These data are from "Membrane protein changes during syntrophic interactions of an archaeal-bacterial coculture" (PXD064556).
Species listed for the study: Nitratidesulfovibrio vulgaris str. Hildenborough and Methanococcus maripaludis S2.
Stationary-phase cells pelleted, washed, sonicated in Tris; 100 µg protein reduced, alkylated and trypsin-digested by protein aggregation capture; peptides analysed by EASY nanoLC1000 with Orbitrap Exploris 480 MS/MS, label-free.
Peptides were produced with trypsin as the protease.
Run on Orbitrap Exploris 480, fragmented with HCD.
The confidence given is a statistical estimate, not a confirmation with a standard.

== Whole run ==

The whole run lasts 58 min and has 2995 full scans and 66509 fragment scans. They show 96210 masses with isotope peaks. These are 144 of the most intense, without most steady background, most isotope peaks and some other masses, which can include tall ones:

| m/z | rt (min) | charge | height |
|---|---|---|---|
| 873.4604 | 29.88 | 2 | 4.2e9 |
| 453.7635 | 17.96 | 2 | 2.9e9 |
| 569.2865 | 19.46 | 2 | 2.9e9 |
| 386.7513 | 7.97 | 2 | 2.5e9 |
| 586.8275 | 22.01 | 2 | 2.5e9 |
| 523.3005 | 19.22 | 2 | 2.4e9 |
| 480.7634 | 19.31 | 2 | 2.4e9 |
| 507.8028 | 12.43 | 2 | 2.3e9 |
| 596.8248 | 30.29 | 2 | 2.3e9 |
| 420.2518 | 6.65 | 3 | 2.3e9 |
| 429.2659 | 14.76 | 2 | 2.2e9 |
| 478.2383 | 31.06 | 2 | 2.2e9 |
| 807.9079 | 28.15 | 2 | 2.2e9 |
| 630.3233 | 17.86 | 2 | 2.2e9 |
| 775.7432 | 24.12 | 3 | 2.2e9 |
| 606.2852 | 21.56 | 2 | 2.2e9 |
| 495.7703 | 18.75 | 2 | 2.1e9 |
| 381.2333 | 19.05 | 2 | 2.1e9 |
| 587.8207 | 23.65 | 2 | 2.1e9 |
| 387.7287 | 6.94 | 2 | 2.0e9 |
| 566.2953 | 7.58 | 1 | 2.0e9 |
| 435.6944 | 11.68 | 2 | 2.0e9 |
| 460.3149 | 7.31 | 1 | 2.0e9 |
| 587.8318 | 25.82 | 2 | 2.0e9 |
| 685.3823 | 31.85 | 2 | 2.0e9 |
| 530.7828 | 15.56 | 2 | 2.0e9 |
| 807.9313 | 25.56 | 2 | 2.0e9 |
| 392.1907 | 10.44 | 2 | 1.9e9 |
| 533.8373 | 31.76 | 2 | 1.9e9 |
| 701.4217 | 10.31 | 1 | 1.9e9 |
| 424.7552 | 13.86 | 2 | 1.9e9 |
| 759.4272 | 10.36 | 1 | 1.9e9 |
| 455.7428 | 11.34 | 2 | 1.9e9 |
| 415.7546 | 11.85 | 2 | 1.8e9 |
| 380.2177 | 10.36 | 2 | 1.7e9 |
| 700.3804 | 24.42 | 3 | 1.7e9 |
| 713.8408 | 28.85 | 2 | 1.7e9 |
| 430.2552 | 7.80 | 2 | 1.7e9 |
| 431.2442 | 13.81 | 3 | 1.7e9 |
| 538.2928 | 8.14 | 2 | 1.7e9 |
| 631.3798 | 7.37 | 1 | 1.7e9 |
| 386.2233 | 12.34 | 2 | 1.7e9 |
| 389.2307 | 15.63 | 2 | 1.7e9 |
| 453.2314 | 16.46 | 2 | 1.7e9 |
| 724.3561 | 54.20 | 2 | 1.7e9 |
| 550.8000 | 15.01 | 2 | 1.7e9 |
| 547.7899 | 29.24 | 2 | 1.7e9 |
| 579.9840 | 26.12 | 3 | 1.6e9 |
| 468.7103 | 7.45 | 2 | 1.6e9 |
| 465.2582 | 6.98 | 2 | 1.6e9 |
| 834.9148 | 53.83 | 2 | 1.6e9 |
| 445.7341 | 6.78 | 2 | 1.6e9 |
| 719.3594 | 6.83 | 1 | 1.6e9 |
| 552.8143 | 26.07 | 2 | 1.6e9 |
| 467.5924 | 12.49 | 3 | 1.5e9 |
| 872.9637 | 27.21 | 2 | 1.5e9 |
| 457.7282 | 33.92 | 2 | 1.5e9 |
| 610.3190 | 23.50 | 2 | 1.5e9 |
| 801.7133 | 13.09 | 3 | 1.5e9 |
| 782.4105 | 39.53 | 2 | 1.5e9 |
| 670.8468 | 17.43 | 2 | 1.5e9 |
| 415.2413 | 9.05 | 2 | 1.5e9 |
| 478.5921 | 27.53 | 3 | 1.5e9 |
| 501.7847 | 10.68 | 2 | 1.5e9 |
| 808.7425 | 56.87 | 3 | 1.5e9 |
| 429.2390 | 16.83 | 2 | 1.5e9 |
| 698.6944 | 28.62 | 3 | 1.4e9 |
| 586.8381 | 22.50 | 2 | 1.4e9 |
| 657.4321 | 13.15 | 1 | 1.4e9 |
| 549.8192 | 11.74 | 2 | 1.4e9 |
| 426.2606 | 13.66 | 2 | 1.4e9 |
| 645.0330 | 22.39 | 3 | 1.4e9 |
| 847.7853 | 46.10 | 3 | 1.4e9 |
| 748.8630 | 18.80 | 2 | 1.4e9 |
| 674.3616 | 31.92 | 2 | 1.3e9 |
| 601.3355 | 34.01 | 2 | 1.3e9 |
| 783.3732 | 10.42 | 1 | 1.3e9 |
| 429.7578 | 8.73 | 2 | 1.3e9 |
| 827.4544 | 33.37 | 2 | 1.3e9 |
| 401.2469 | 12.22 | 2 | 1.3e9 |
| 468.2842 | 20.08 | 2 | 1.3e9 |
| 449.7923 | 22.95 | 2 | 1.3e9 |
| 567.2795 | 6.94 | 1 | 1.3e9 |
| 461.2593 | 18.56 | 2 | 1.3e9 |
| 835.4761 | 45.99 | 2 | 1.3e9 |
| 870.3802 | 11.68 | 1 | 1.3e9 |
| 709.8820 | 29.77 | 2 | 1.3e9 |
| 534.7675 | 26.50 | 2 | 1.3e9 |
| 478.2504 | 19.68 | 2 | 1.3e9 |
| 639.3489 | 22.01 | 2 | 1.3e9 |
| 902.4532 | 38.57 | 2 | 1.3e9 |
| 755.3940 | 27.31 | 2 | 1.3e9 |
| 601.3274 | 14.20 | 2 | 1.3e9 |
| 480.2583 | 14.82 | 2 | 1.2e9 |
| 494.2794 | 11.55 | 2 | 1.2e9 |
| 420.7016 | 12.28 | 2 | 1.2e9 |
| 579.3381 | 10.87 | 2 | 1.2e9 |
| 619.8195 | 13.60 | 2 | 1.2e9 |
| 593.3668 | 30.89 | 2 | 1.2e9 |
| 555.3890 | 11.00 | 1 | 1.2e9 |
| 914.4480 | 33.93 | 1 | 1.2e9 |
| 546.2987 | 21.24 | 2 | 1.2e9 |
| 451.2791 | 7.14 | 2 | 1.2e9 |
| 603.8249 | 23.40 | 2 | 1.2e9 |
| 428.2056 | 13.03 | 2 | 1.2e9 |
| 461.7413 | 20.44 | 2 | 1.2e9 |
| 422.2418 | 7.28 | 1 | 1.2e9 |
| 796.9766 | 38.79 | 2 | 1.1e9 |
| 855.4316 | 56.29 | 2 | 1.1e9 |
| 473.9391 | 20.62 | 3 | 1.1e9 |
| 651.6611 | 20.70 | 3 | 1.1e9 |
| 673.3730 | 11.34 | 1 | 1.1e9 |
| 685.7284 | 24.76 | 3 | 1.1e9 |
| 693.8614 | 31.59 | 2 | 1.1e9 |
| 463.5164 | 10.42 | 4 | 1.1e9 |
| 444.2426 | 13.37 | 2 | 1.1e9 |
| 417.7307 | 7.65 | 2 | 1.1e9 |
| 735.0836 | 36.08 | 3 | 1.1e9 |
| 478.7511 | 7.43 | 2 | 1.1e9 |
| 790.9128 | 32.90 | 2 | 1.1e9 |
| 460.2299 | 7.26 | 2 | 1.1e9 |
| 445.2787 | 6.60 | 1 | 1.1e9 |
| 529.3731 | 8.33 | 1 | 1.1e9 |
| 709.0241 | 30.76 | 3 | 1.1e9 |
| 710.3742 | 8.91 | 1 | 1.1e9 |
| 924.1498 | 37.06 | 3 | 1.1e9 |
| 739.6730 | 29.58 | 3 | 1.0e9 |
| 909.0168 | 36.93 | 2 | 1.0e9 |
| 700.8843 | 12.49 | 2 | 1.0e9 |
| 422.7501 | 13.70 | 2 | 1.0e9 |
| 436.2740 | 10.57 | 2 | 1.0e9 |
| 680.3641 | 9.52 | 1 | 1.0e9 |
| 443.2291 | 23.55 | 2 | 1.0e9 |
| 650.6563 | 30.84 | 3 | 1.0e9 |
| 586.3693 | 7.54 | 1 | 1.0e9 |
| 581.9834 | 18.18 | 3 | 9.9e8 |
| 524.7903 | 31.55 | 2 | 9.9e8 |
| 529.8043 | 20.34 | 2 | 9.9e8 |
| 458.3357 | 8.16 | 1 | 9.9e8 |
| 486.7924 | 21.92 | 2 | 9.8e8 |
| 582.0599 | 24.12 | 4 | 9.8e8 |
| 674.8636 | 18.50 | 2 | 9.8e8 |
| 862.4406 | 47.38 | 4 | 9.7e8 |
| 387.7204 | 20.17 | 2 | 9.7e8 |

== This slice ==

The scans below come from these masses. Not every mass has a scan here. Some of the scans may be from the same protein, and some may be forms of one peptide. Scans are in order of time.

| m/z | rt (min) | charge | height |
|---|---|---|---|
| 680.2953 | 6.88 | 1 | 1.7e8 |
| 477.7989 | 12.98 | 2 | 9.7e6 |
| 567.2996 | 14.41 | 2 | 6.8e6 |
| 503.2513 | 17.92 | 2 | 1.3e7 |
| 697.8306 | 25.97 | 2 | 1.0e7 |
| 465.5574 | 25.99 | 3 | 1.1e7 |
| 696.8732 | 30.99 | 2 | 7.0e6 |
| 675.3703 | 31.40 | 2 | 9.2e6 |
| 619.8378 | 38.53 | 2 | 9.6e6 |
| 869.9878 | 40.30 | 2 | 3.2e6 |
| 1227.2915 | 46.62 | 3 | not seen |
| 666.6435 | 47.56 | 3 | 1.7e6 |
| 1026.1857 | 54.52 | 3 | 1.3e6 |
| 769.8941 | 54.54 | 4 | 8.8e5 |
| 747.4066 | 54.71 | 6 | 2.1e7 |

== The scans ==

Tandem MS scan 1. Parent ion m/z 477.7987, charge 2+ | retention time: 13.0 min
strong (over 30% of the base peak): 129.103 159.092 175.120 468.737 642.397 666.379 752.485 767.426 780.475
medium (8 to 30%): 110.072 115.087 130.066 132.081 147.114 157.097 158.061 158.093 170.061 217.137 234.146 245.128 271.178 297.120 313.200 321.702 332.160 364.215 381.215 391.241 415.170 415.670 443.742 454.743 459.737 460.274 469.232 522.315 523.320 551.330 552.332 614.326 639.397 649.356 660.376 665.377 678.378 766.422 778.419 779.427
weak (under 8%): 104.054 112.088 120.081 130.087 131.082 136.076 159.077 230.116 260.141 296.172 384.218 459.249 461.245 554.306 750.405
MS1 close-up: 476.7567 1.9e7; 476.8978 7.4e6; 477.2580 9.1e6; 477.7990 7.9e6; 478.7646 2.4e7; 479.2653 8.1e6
Suggested sequence: GVRPGSLIR
How sure: 95%
Source protein: Flagellum-specific ATP synthase FliI (fliI, Q72FA4, Nitratidesulfovibrio vulgaris)
Explained peaks: 112.09 [imm R-17] | 129.10 [a2] | 157.10 [b2] | 158.09 [y1-17] | 175.12 [y1] | 271.18 [y2-17] | 296.17 [b3-17] | 313.20 [b3] | 321.70 [y6^2] | 391.24 [y7-17^2] | 554.31 [b6] | 642.40 [y6] | 752.49 [a8] | 780.48 [b8]

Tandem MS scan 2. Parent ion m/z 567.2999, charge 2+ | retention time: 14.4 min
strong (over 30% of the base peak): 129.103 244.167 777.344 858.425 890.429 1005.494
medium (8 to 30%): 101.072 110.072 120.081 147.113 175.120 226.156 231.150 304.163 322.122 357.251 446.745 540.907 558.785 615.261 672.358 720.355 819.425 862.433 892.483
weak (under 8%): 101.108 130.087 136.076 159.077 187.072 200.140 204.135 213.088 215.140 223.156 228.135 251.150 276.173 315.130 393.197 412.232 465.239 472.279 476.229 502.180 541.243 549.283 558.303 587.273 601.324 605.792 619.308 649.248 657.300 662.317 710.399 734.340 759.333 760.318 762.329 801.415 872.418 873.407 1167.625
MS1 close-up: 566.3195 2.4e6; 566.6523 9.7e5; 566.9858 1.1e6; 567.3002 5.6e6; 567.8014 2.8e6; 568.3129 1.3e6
Suggested sequence: KFGEAEDIPK
How sure: 99%
Source protein: Ferredoxin (MMP1358, Q6LXJ2, Methanococcus maripaludis)
Explained peaks: 101.11 [a1] | 120.08 [imm F] | 129.10 [y1-18] | 130.09 [y1-17] | 147.11 [y1] | 226.16 [y2-18] | 244.17 [y2] | 276.17 [b2] | 357.25 [y3] | 472.28 [y4] | 558.79 [parent-17^2] | 601.32 [y5] | 662.32 [b6] | 672.36 [y6] | 759.33 [b7-18] | 760.32 [b7-17] | 777.34 [b7] | 858.43 [y8] | 862.43 [a8] | 872.42 [b8-18] | 873.41 [b8-17] | 890.43 [b8] | 1005.49 [y9]
Likely co-fragmented peptide: DAQVTSLDER/2 at m/z 567.28, with 175.12 [y1] | 187.07 [b2] | 304.16 [y2] | 315.13 [b3] | 619.31 [y5] | 720.36 [y6] | 819.43 [y7]

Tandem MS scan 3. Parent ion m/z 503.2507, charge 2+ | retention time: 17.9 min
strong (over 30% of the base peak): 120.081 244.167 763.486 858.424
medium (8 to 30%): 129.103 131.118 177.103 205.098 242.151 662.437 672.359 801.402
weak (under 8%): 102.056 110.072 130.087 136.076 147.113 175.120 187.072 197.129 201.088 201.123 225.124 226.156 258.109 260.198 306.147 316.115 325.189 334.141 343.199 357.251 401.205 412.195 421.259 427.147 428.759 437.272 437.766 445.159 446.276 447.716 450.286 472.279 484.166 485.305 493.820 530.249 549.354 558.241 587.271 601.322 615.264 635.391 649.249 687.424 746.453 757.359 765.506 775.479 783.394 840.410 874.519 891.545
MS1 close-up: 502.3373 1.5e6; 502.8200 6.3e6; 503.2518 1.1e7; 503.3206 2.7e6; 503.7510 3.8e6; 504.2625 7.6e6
Compared with scan 2, the neutral mass is about 128.10 Da lighter. Recurring here: scan 2's y1, y2, y3, y4, y5, y6 and y8. Shifted by that mass: that scan's b7 to 649.25 (b6 here).
Suggested sequence: FGEAEDIPK
How sure: 99%
Source protein: Ferredoxin (MMP1358, Q6LXJ2, Methanococcus maripaludis)
Explained peaks: 102.06 [imm E] | 120.08 [imm F] | 129.10 [y1-18] | 130.09 [y1-17] | 147.11 [y1] | 177.10 [a2] | 187.07 [int(GE)] | 201.09 [int(EA)] | 205.10 [b2] | 226.16 [y2-18] | 244.17 [y2] | 258.11 [int(GEA)] | 306.15 [a3] | 316.12 [int(AED)] | 334.14 [b3] | 357.25 [y3] | 401.21 [y7^2] | 445.16 [int(EAED)] | 472.28 [y4] | 601.32 [y5] | 649.25 [b6] | 672.36 [y6] | 783.39 [y7-18] | 801.40 [y7] | 840.41 [y8-18] | 858.42 [y8]
Likely co-fragmented peptide: LQTIVFRK/2 at m/z 502.82, with 242.15 [b2] | 343.20 [b3] | 450.29 [y3] | 549.35 [y4] | 662.44 [y5] | 763.49 [y6] | 891.55 [y7]

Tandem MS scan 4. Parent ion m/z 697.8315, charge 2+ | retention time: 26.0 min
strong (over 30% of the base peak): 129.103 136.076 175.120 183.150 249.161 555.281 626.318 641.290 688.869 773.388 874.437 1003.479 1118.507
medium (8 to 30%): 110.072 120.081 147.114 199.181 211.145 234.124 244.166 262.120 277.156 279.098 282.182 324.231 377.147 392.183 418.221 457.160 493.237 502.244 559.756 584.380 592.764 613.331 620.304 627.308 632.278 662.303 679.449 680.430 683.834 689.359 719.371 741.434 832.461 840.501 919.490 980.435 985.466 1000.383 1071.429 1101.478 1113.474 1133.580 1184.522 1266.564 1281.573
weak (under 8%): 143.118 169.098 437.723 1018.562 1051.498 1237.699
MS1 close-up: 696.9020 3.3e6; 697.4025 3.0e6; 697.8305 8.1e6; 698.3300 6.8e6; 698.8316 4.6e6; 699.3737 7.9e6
Suggested sequence: LYDETFAHGWR
How sure: 99%
Source protein: Precorrin-4 C11-methyltransferase (cobM, Q727V6, Nitratidesulfovibrio vulgaris)
Explained peaks: 110.07 [imm H] | 120.08 [imm F] | 136.08 [imm Y] | 175.12 [y1] | 249.16 [a2] | 277.16 [b2] | 279.10 [int(YD)] | 392.18 [b3] | 418.22 [y3] | 437.72 [y7^2] | 493.24 [y8-18^2] | 502.24 [y8^2] | 555.28 [y4] | 559.76 [y9^2] | 626.32 [y5] | 632.28 [y10-18^2] | 641.29 [y10^2] | 773.39 [y6] | 874.44 [y7] | 985.47 [y8-18] | 1003.48 [y8] | 1101.48 [y9-17] | 1118.51 [y9] | 1281.57 [y10]

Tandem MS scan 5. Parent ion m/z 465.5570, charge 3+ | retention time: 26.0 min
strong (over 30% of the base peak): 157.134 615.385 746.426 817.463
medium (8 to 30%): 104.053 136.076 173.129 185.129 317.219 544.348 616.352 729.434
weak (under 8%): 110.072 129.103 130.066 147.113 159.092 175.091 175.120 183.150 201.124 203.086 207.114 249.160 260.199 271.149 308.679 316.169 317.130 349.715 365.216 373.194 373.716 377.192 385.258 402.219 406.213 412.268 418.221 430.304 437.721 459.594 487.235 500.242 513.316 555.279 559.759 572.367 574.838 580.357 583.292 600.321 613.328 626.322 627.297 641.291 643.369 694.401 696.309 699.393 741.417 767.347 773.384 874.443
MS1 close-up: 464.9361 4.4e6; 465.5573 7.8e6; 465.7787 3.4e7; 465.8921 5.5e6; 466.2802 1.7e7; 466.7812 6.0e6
Same neutral mass as scan 4, in a different charge state and at about the same time. Recurring here: that scan's y3, y4, y5, y6, y7, y7^2, y9^2 and y10^2.
Suggested sequence: LYDETFAHGWR
How sure: 90%
Source protein: Precorrin-4 C11-methyltransferase (cobM, Q727V6, Nitratidesulfovibrio vulgaris)
Explained peaks: 110.07 [imm H] | 136.08 [imm Y] | 159.09 [imm W] | 175.12 [y1] | 249.16 [a2] | 418.22 [y3] | 437.72 [y7^2] | 555.28 [y4] | 559.76 [y9^2] | 626.32 [y5] | 641.29 [y10^2] | 773.38 [y6] | 874.44 [y7]
Likely co-fragmented peptide: LAMANIGLK/2 at m/z 465.78, with 147.11 [y1] | 185.13 [b2] | 260.20 [y2] | 316.17 [b3] | 317.22 [y3] | 430.30 [y4] | 544.35 [y5] | 615.39 [y6] | 746.43 [y7] | 817.46 [y8]

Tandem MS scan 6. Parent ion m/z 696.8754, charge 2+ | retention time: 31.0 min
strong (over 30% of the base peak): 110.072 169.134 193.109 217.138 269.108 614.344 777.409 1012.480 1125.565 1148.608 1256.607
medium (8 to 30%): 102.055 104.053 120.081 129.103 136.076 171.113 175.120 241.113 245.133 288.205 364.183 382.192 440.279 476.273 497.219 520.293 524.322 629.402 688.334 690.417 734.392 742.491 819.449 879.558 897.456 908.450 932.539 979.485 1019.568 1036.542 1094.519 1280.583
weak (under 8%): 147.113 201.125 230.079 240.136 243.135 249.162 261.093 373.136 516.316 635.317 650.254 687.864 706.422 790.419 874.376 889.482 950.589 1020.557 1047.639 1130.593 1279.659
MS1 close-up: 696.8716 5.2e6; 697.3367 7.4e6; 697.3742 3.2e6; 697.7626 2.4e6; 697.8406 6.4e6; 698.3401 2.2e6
Suggested sequence: LMESIETLSLEK
How sure: 99%
Source protein: Uncharacterized protein (MMP0195, Q6M0S4, Methanococcus maripaludis)
Explained peaks: 102.06 [imm E] | 104.05 [imm M] | 129.10 [y1-18] | 147.11 [y1] | 217.14 [a2] | 245.13 [b2] | 476.27 [y4] | 687.86 [parent-18^2] | 819.45 [y7] | 932.54 [y8] | 1019.57 [y9] | 1130.59 [y10-18] | 1148.61 [y10] | 1279.66 [y11]
Likely co-fragmented peptide: HMIDYVDTMLR/2 at m/z 697.34, with 175.12 [y1] | 269.11 [b2] | 288.21 [y2] | 382.19 [b3] | 497.22 [b4] | 520.29 [y4] | 635.32 [y5] | 734.39 [y6] | 874.38 [b7] | 897.46 [y7] | 1012.48 [y8] | 1125.57 [y9] | 1256.61 [y10]

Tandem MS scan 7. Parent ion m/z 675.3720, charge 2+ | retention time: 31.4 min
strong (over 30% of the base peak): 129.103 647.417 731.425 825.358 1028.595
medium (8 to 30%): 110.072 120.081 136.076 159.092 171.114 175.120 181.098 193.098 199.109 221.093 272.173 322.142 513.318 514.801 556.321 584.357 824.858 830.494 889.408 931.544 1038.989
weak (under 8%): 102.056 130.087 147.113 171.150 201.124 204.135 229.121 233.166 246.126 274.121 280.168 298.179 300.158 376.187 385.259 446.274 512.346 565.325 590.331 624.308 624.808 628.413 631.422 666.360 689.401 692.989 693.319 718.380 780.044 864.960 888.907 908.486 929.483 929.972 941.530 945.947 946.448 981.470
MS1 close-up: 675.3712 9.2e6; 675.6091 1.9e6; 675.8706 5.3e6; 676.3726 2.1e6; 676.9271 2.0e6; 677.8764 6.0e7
Suggested sequence: GYTPTVFAQLPR
How sure: 99%
Source protein: Flagellum-specific ATP synthase FliI (fliI, Q72FA4, Nitratidesulfovibrio vulgaris)
Explained peaks: 120.08 [imm F] | 136.08 [imm Y] | 171.11 [int(TP-28)] | 175.12 [y1] | 181.10 [int(TP-18)] | 193.10 [a2] | 199.11 [int(TP)] | 201.12 [int(TV)] | 221.09 [b2] | 272.17 [y2] | 280.17 [int(PTV-18)] | 298.18 [int(PTV)] | 300.16 [int(TPT)] | 322.14 [b3] | 385.26 [y3] | 513.32 [y4] | 514.80 [y9^2] | 556.32 [y10-18^2] | 565.33 [y10^2] | 584.36 [y5] | 666.36 [parent-18^2] | 731.43 [y6] | 830.49 [y7] | 931.54 [y8] | 1028.60 [y9]

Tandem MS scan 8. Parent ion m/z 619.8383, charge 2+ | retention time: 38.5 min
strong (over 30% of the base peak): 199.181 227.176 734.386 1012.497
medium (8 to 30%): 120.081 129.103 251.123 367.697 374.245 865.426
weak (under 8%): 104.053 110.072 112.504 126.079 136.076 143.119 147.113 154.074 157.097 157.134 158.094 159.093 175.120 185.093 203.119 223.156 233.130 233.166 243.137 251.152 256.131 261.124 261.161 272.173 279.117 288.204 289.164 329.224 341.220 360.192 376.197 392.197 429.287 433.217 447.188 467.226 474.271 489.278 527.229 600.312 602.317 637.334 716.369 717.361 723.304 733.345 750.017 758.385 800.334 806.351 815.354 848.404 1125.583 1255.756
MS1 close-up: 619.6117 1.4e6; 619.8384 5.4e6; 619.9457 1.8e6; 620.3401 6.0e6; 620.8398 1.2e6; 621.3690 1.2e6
Suggested sequence: LLFMPYGELR
How sure: 99%
Source protein: Flagellum-specific ATP synthase FliI (fliI, Q72FA4, Nitratidesulfovibrio vulgaris)
Explained peaks: 104.05 [imm M] | 120.08 [imm F] | 136.08 [imm Y] | 158.09 [y1-17] | 175.12 [y1] | 199.18 [a2] | 227.18 [b2] | 233.13 [int(PY-28)] | 233.17 [int(LF-28)] | 243.14 [int(EL)] | 251.12 [int(FM-28)] | 261.12 [int(PY)] | 261.16 [int(LF)] | 279.12 [int(FM)] | 288.20 [y2] | 367.70 [y6^2] | 374.25 [b3] | 433.22 [y7^2] | 447.19 [int(PYGE)] | 474.27 [y4] | 637.33 [y5] | 716.37 [y6-18] | 717.36 [y6-17] | 734.39 [y6] | 848.40 [y7-17] | 865.43 [y7] | 1012.50 [y8] | 1125.58 [y9]

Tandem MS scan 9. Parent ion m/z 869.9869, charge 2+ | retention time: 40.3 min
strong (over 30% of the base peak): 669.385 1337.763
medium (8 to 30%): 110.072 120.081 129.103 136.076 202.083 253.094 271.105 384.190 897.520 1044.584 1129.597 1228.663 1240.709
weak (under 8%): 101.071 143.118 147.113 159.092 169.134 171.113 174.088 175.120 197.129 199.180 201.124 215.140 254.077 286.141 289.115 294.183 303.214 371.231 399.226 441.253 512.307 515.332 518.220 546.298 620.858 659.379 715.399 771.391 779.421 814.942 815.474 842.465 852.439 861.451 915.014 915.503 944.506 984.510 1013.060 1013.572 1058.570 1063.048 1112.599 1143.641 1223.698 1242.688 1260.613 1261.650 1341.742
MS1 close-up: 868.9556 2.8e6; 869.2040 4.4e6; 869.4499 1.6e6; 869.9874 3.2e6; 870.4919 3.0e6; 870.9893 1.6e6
Suggested sequence: NSSLPPVFPVGEGLLGR
How sure: 99%
Source protein: Flagellum-specific ATP synthase FliI (fliI, Q72FA4, Nitratidesulfovibrio vulgaris)
Explained peaks: 120.08 [imm F] | 143.12 [int(GL-28)] | 169.13 [int(PV-28)] | 171.11 [int(GL)] | 174.09 [a2] | 175.12 [y1] | 197.13 [int(PV)] | 201.12 [int(SL)] | 202.08 [b2] | 271.11 [b3-18] | 286.14 [int(VGE)] | 289.12 [b3] | 294.18 [int(PPV)] | 384.19 [b4-18] | 441.25 [int(PPVF)] | 515.33 [y5] | 620.86 [y12^2] | 669.39 [y13^2] | 897.52 [y9] | 1044.58 [y10] | 1240.71 [y12] | 1337.76 [y13]

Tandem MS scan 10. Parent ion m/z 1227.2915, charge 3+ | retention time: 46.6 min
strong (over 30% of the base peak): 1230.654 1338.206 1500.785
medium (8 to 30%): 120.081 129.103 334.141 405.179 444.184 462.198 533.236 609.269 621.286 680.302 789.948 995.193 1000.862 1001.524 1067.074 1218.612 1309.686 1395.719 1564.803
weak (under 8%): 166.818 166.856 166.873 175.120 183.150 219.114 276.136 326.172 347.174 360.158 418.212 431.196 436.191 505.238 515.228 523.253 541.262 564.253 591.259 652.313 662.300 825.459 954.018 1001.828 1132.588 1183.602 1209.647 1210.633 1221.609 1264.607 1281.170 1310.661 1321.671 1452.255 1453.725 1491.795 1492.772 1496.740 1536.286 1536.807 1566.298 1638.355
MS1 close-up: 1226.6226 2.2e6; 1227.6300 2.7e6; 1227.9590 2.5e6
Suggested sequence: AFDAFGAPLDGGTPVMPEAWAPLYASPPNPLTRPR
How sure: 99%
Source protein: Flagellum-specific ATP synthase FliI (fliI, Q72FA4, Nitratidesulfovibrio vulgaris)
Explained peaks: 120.08 [imm F] | 175.12 [y1] | 219.11 [b2] | 276.14 [int(AFG)] | 326.17 [int(PLD)] | 334.14 [b3] | 347.17 [int(AFGA)] | 405.18 [b4] | 541.26 [int(PLDGGT)] | 591.26 [b6-18] | 609.27 [b6] | 652.31 [a7] | 662.30 [b7-18] | 680.30 [b7] | 789.95 [y14^2] | 825.46 [y15^2] | 954.02 [y17^2] | 1067.07 [y19^2] | 1132.59 [y20^2] | 1221.61 [parent-17^3] | 1230.65 [y22^2] | 1281.17 [y23^2] | 1309.69 [y24^2] | 1338.21 [y25^2] | 1395.72 [y26^2] | 1452.26 [y27^2] | 1491.80 [y28-18^2] | 1500.79 [y28^2] | 1536.29 [y29^2] | 1564.80 [y30^2] | 1638.36 [y31^2]

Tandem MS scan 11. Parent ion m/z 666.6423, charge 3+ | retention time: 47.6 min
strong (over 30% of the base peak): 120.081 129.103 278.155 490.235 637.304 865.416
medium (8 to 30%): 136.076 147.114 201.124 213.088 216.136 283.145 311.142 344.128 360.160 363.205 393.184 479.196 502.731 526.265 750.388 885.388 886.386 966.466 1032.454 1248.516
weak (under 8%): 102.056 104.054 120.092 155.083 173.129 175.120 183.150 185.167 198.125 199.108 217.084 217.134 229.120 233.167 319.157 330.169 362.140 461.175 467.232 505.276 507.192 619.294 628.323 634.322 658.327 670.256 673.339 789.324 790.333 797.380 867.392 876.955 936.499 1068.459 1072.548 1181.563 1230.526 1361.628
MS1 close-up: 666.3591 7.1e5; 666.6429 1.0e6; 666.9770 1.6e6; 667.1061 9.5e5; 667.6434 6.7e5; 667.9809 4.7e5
Suggested sequence: not identified

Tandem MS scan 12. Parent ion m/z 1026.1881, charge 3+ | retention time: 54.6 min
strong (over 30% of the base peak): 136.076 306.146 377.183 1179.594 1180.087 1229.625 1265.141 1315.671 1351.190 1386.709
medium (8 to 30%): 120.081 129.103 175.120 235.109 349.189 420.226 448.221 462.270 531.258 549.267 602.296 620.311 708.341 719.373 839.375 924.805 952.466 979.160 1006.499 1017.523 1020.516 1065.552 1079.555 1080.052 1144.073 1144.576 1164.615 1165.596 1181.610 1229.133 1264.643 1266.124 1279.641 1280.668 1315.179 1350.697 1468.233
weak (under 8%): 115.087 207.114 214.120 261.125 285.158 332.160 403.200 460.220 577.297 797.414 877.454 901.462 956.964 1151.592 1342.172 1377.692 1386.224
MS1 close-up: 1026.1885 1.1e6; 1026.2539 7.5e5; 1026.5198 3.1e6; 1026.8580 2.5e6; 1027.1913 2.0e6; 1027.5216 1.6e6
Suggested sequence: AAYAATAVAEFFRDQGKDVLLMMDSVTR
How sure: 99%
Source protein: Flagellum-specific ATP synthase FliI (fliI, Q72FA4, Nitratidesulfovibrio vulgaris)
Explained peaks: 115.09 [a2] | 120.08 [imm F] | 136.08 [imm Y] | 175.12 [y1] | 207.11 [int(AY-28)] | 235.11 [int(AY)] | 306.15 [b3] | 349.19 [a4] | 377.18 [b4] | 420.23 [a5] | 448.22 [b5] | 462.27 [y4] | 531.26 [b6-18] | 549.27 [b6] | 577.30 [y5] | 602.30 [b7-18] | 620.31 [b7] | 708.34 [y6] | 719.37 [b8] | 839.38 [y7] | 901.46 [b10-18] | 952.47 [y8] | 956.96 [b18^2] | 1006.50 [b19^2] | 1020.52 [parent-17^3] | 1065.55 [y9] | 1079.56 [y18^2] | 1080.05 [y18^2+i] | 1144.07 [y19^2] | 1164.62 [y10] | 1179.59 [y20^2] | 1180.09 [y20^2+i] | 1229.13 [y21^2] | 1264.64 [y22^2] | 1279.64 [y11] | 1315.18 [y23^2] | 1342.17 [y24-17^2] | 1350.70 [y24^2] | 1377.69 [y25-17^2] | 1386.22 [y25^2]

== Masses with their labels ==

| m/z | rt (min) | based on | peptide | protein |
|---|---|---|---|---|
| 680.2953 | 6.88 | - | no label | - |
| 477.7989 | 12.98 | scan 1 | GVRPGSLIR | fliI |
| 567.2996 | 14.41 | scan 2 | KFGEAEDIPK | Ferredoxin (Q6LXJ2) |
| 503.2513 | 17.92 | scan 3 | FGEAEDIPK | Ferredoxin (Q6LXJ2) |
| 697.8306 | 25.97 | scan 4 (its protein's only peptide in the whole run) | LYDETFAHGWR | cobM (rests on one peptide) |
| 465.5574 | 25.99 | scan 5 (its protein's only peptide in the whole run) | LYDETFAHGWR | cobM (rests on one peptide) |
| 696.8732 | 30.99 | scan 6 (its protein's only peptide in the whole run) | LMESIETLSLEK | Uncharacterized protein (Q6M0S4) (rests on one peptide) |
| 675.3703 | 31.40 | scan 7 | GYTPTVFAQLPR | fliI |
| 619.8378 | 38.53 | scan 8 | LLFMPYGELR | fliI |
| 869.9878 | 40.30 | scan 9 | NSSLPPVFPVGEGLLGR | fliI |
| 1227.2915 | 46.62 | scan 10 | AFDAFGAPLDGGTPVMPEAWAPLYASPPNPLTRPR | fliI |
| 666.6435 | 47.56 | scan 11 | no label | - |
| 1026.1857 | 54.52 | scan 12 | AAYAATAVAEFFRDQGKDVLLMMDSVTR | fliI |
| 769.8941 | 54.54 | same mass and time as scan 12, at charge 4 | AAYAATAVAEFFRDQGKDVLLMMDSVTR | fliI |
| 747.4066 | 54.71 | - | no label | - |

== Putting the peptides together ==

- Scans 1, 7, 8, 9, 10 and 12: 6 peptides of Flagellum-specific ATP synthase FliI (fliI, Q72FA4, Nitratidesulfovibrio vulgaris). These scans cover residues 68-138, 233-260 and 280-291 of its 437 residues.
- Scans 2 and 3: 2 peptides of Ferredoxin (MMP1358, Q6LXJ2, Methanococcus maripaludis). These scans cover residues 64-73 of its 132 residues.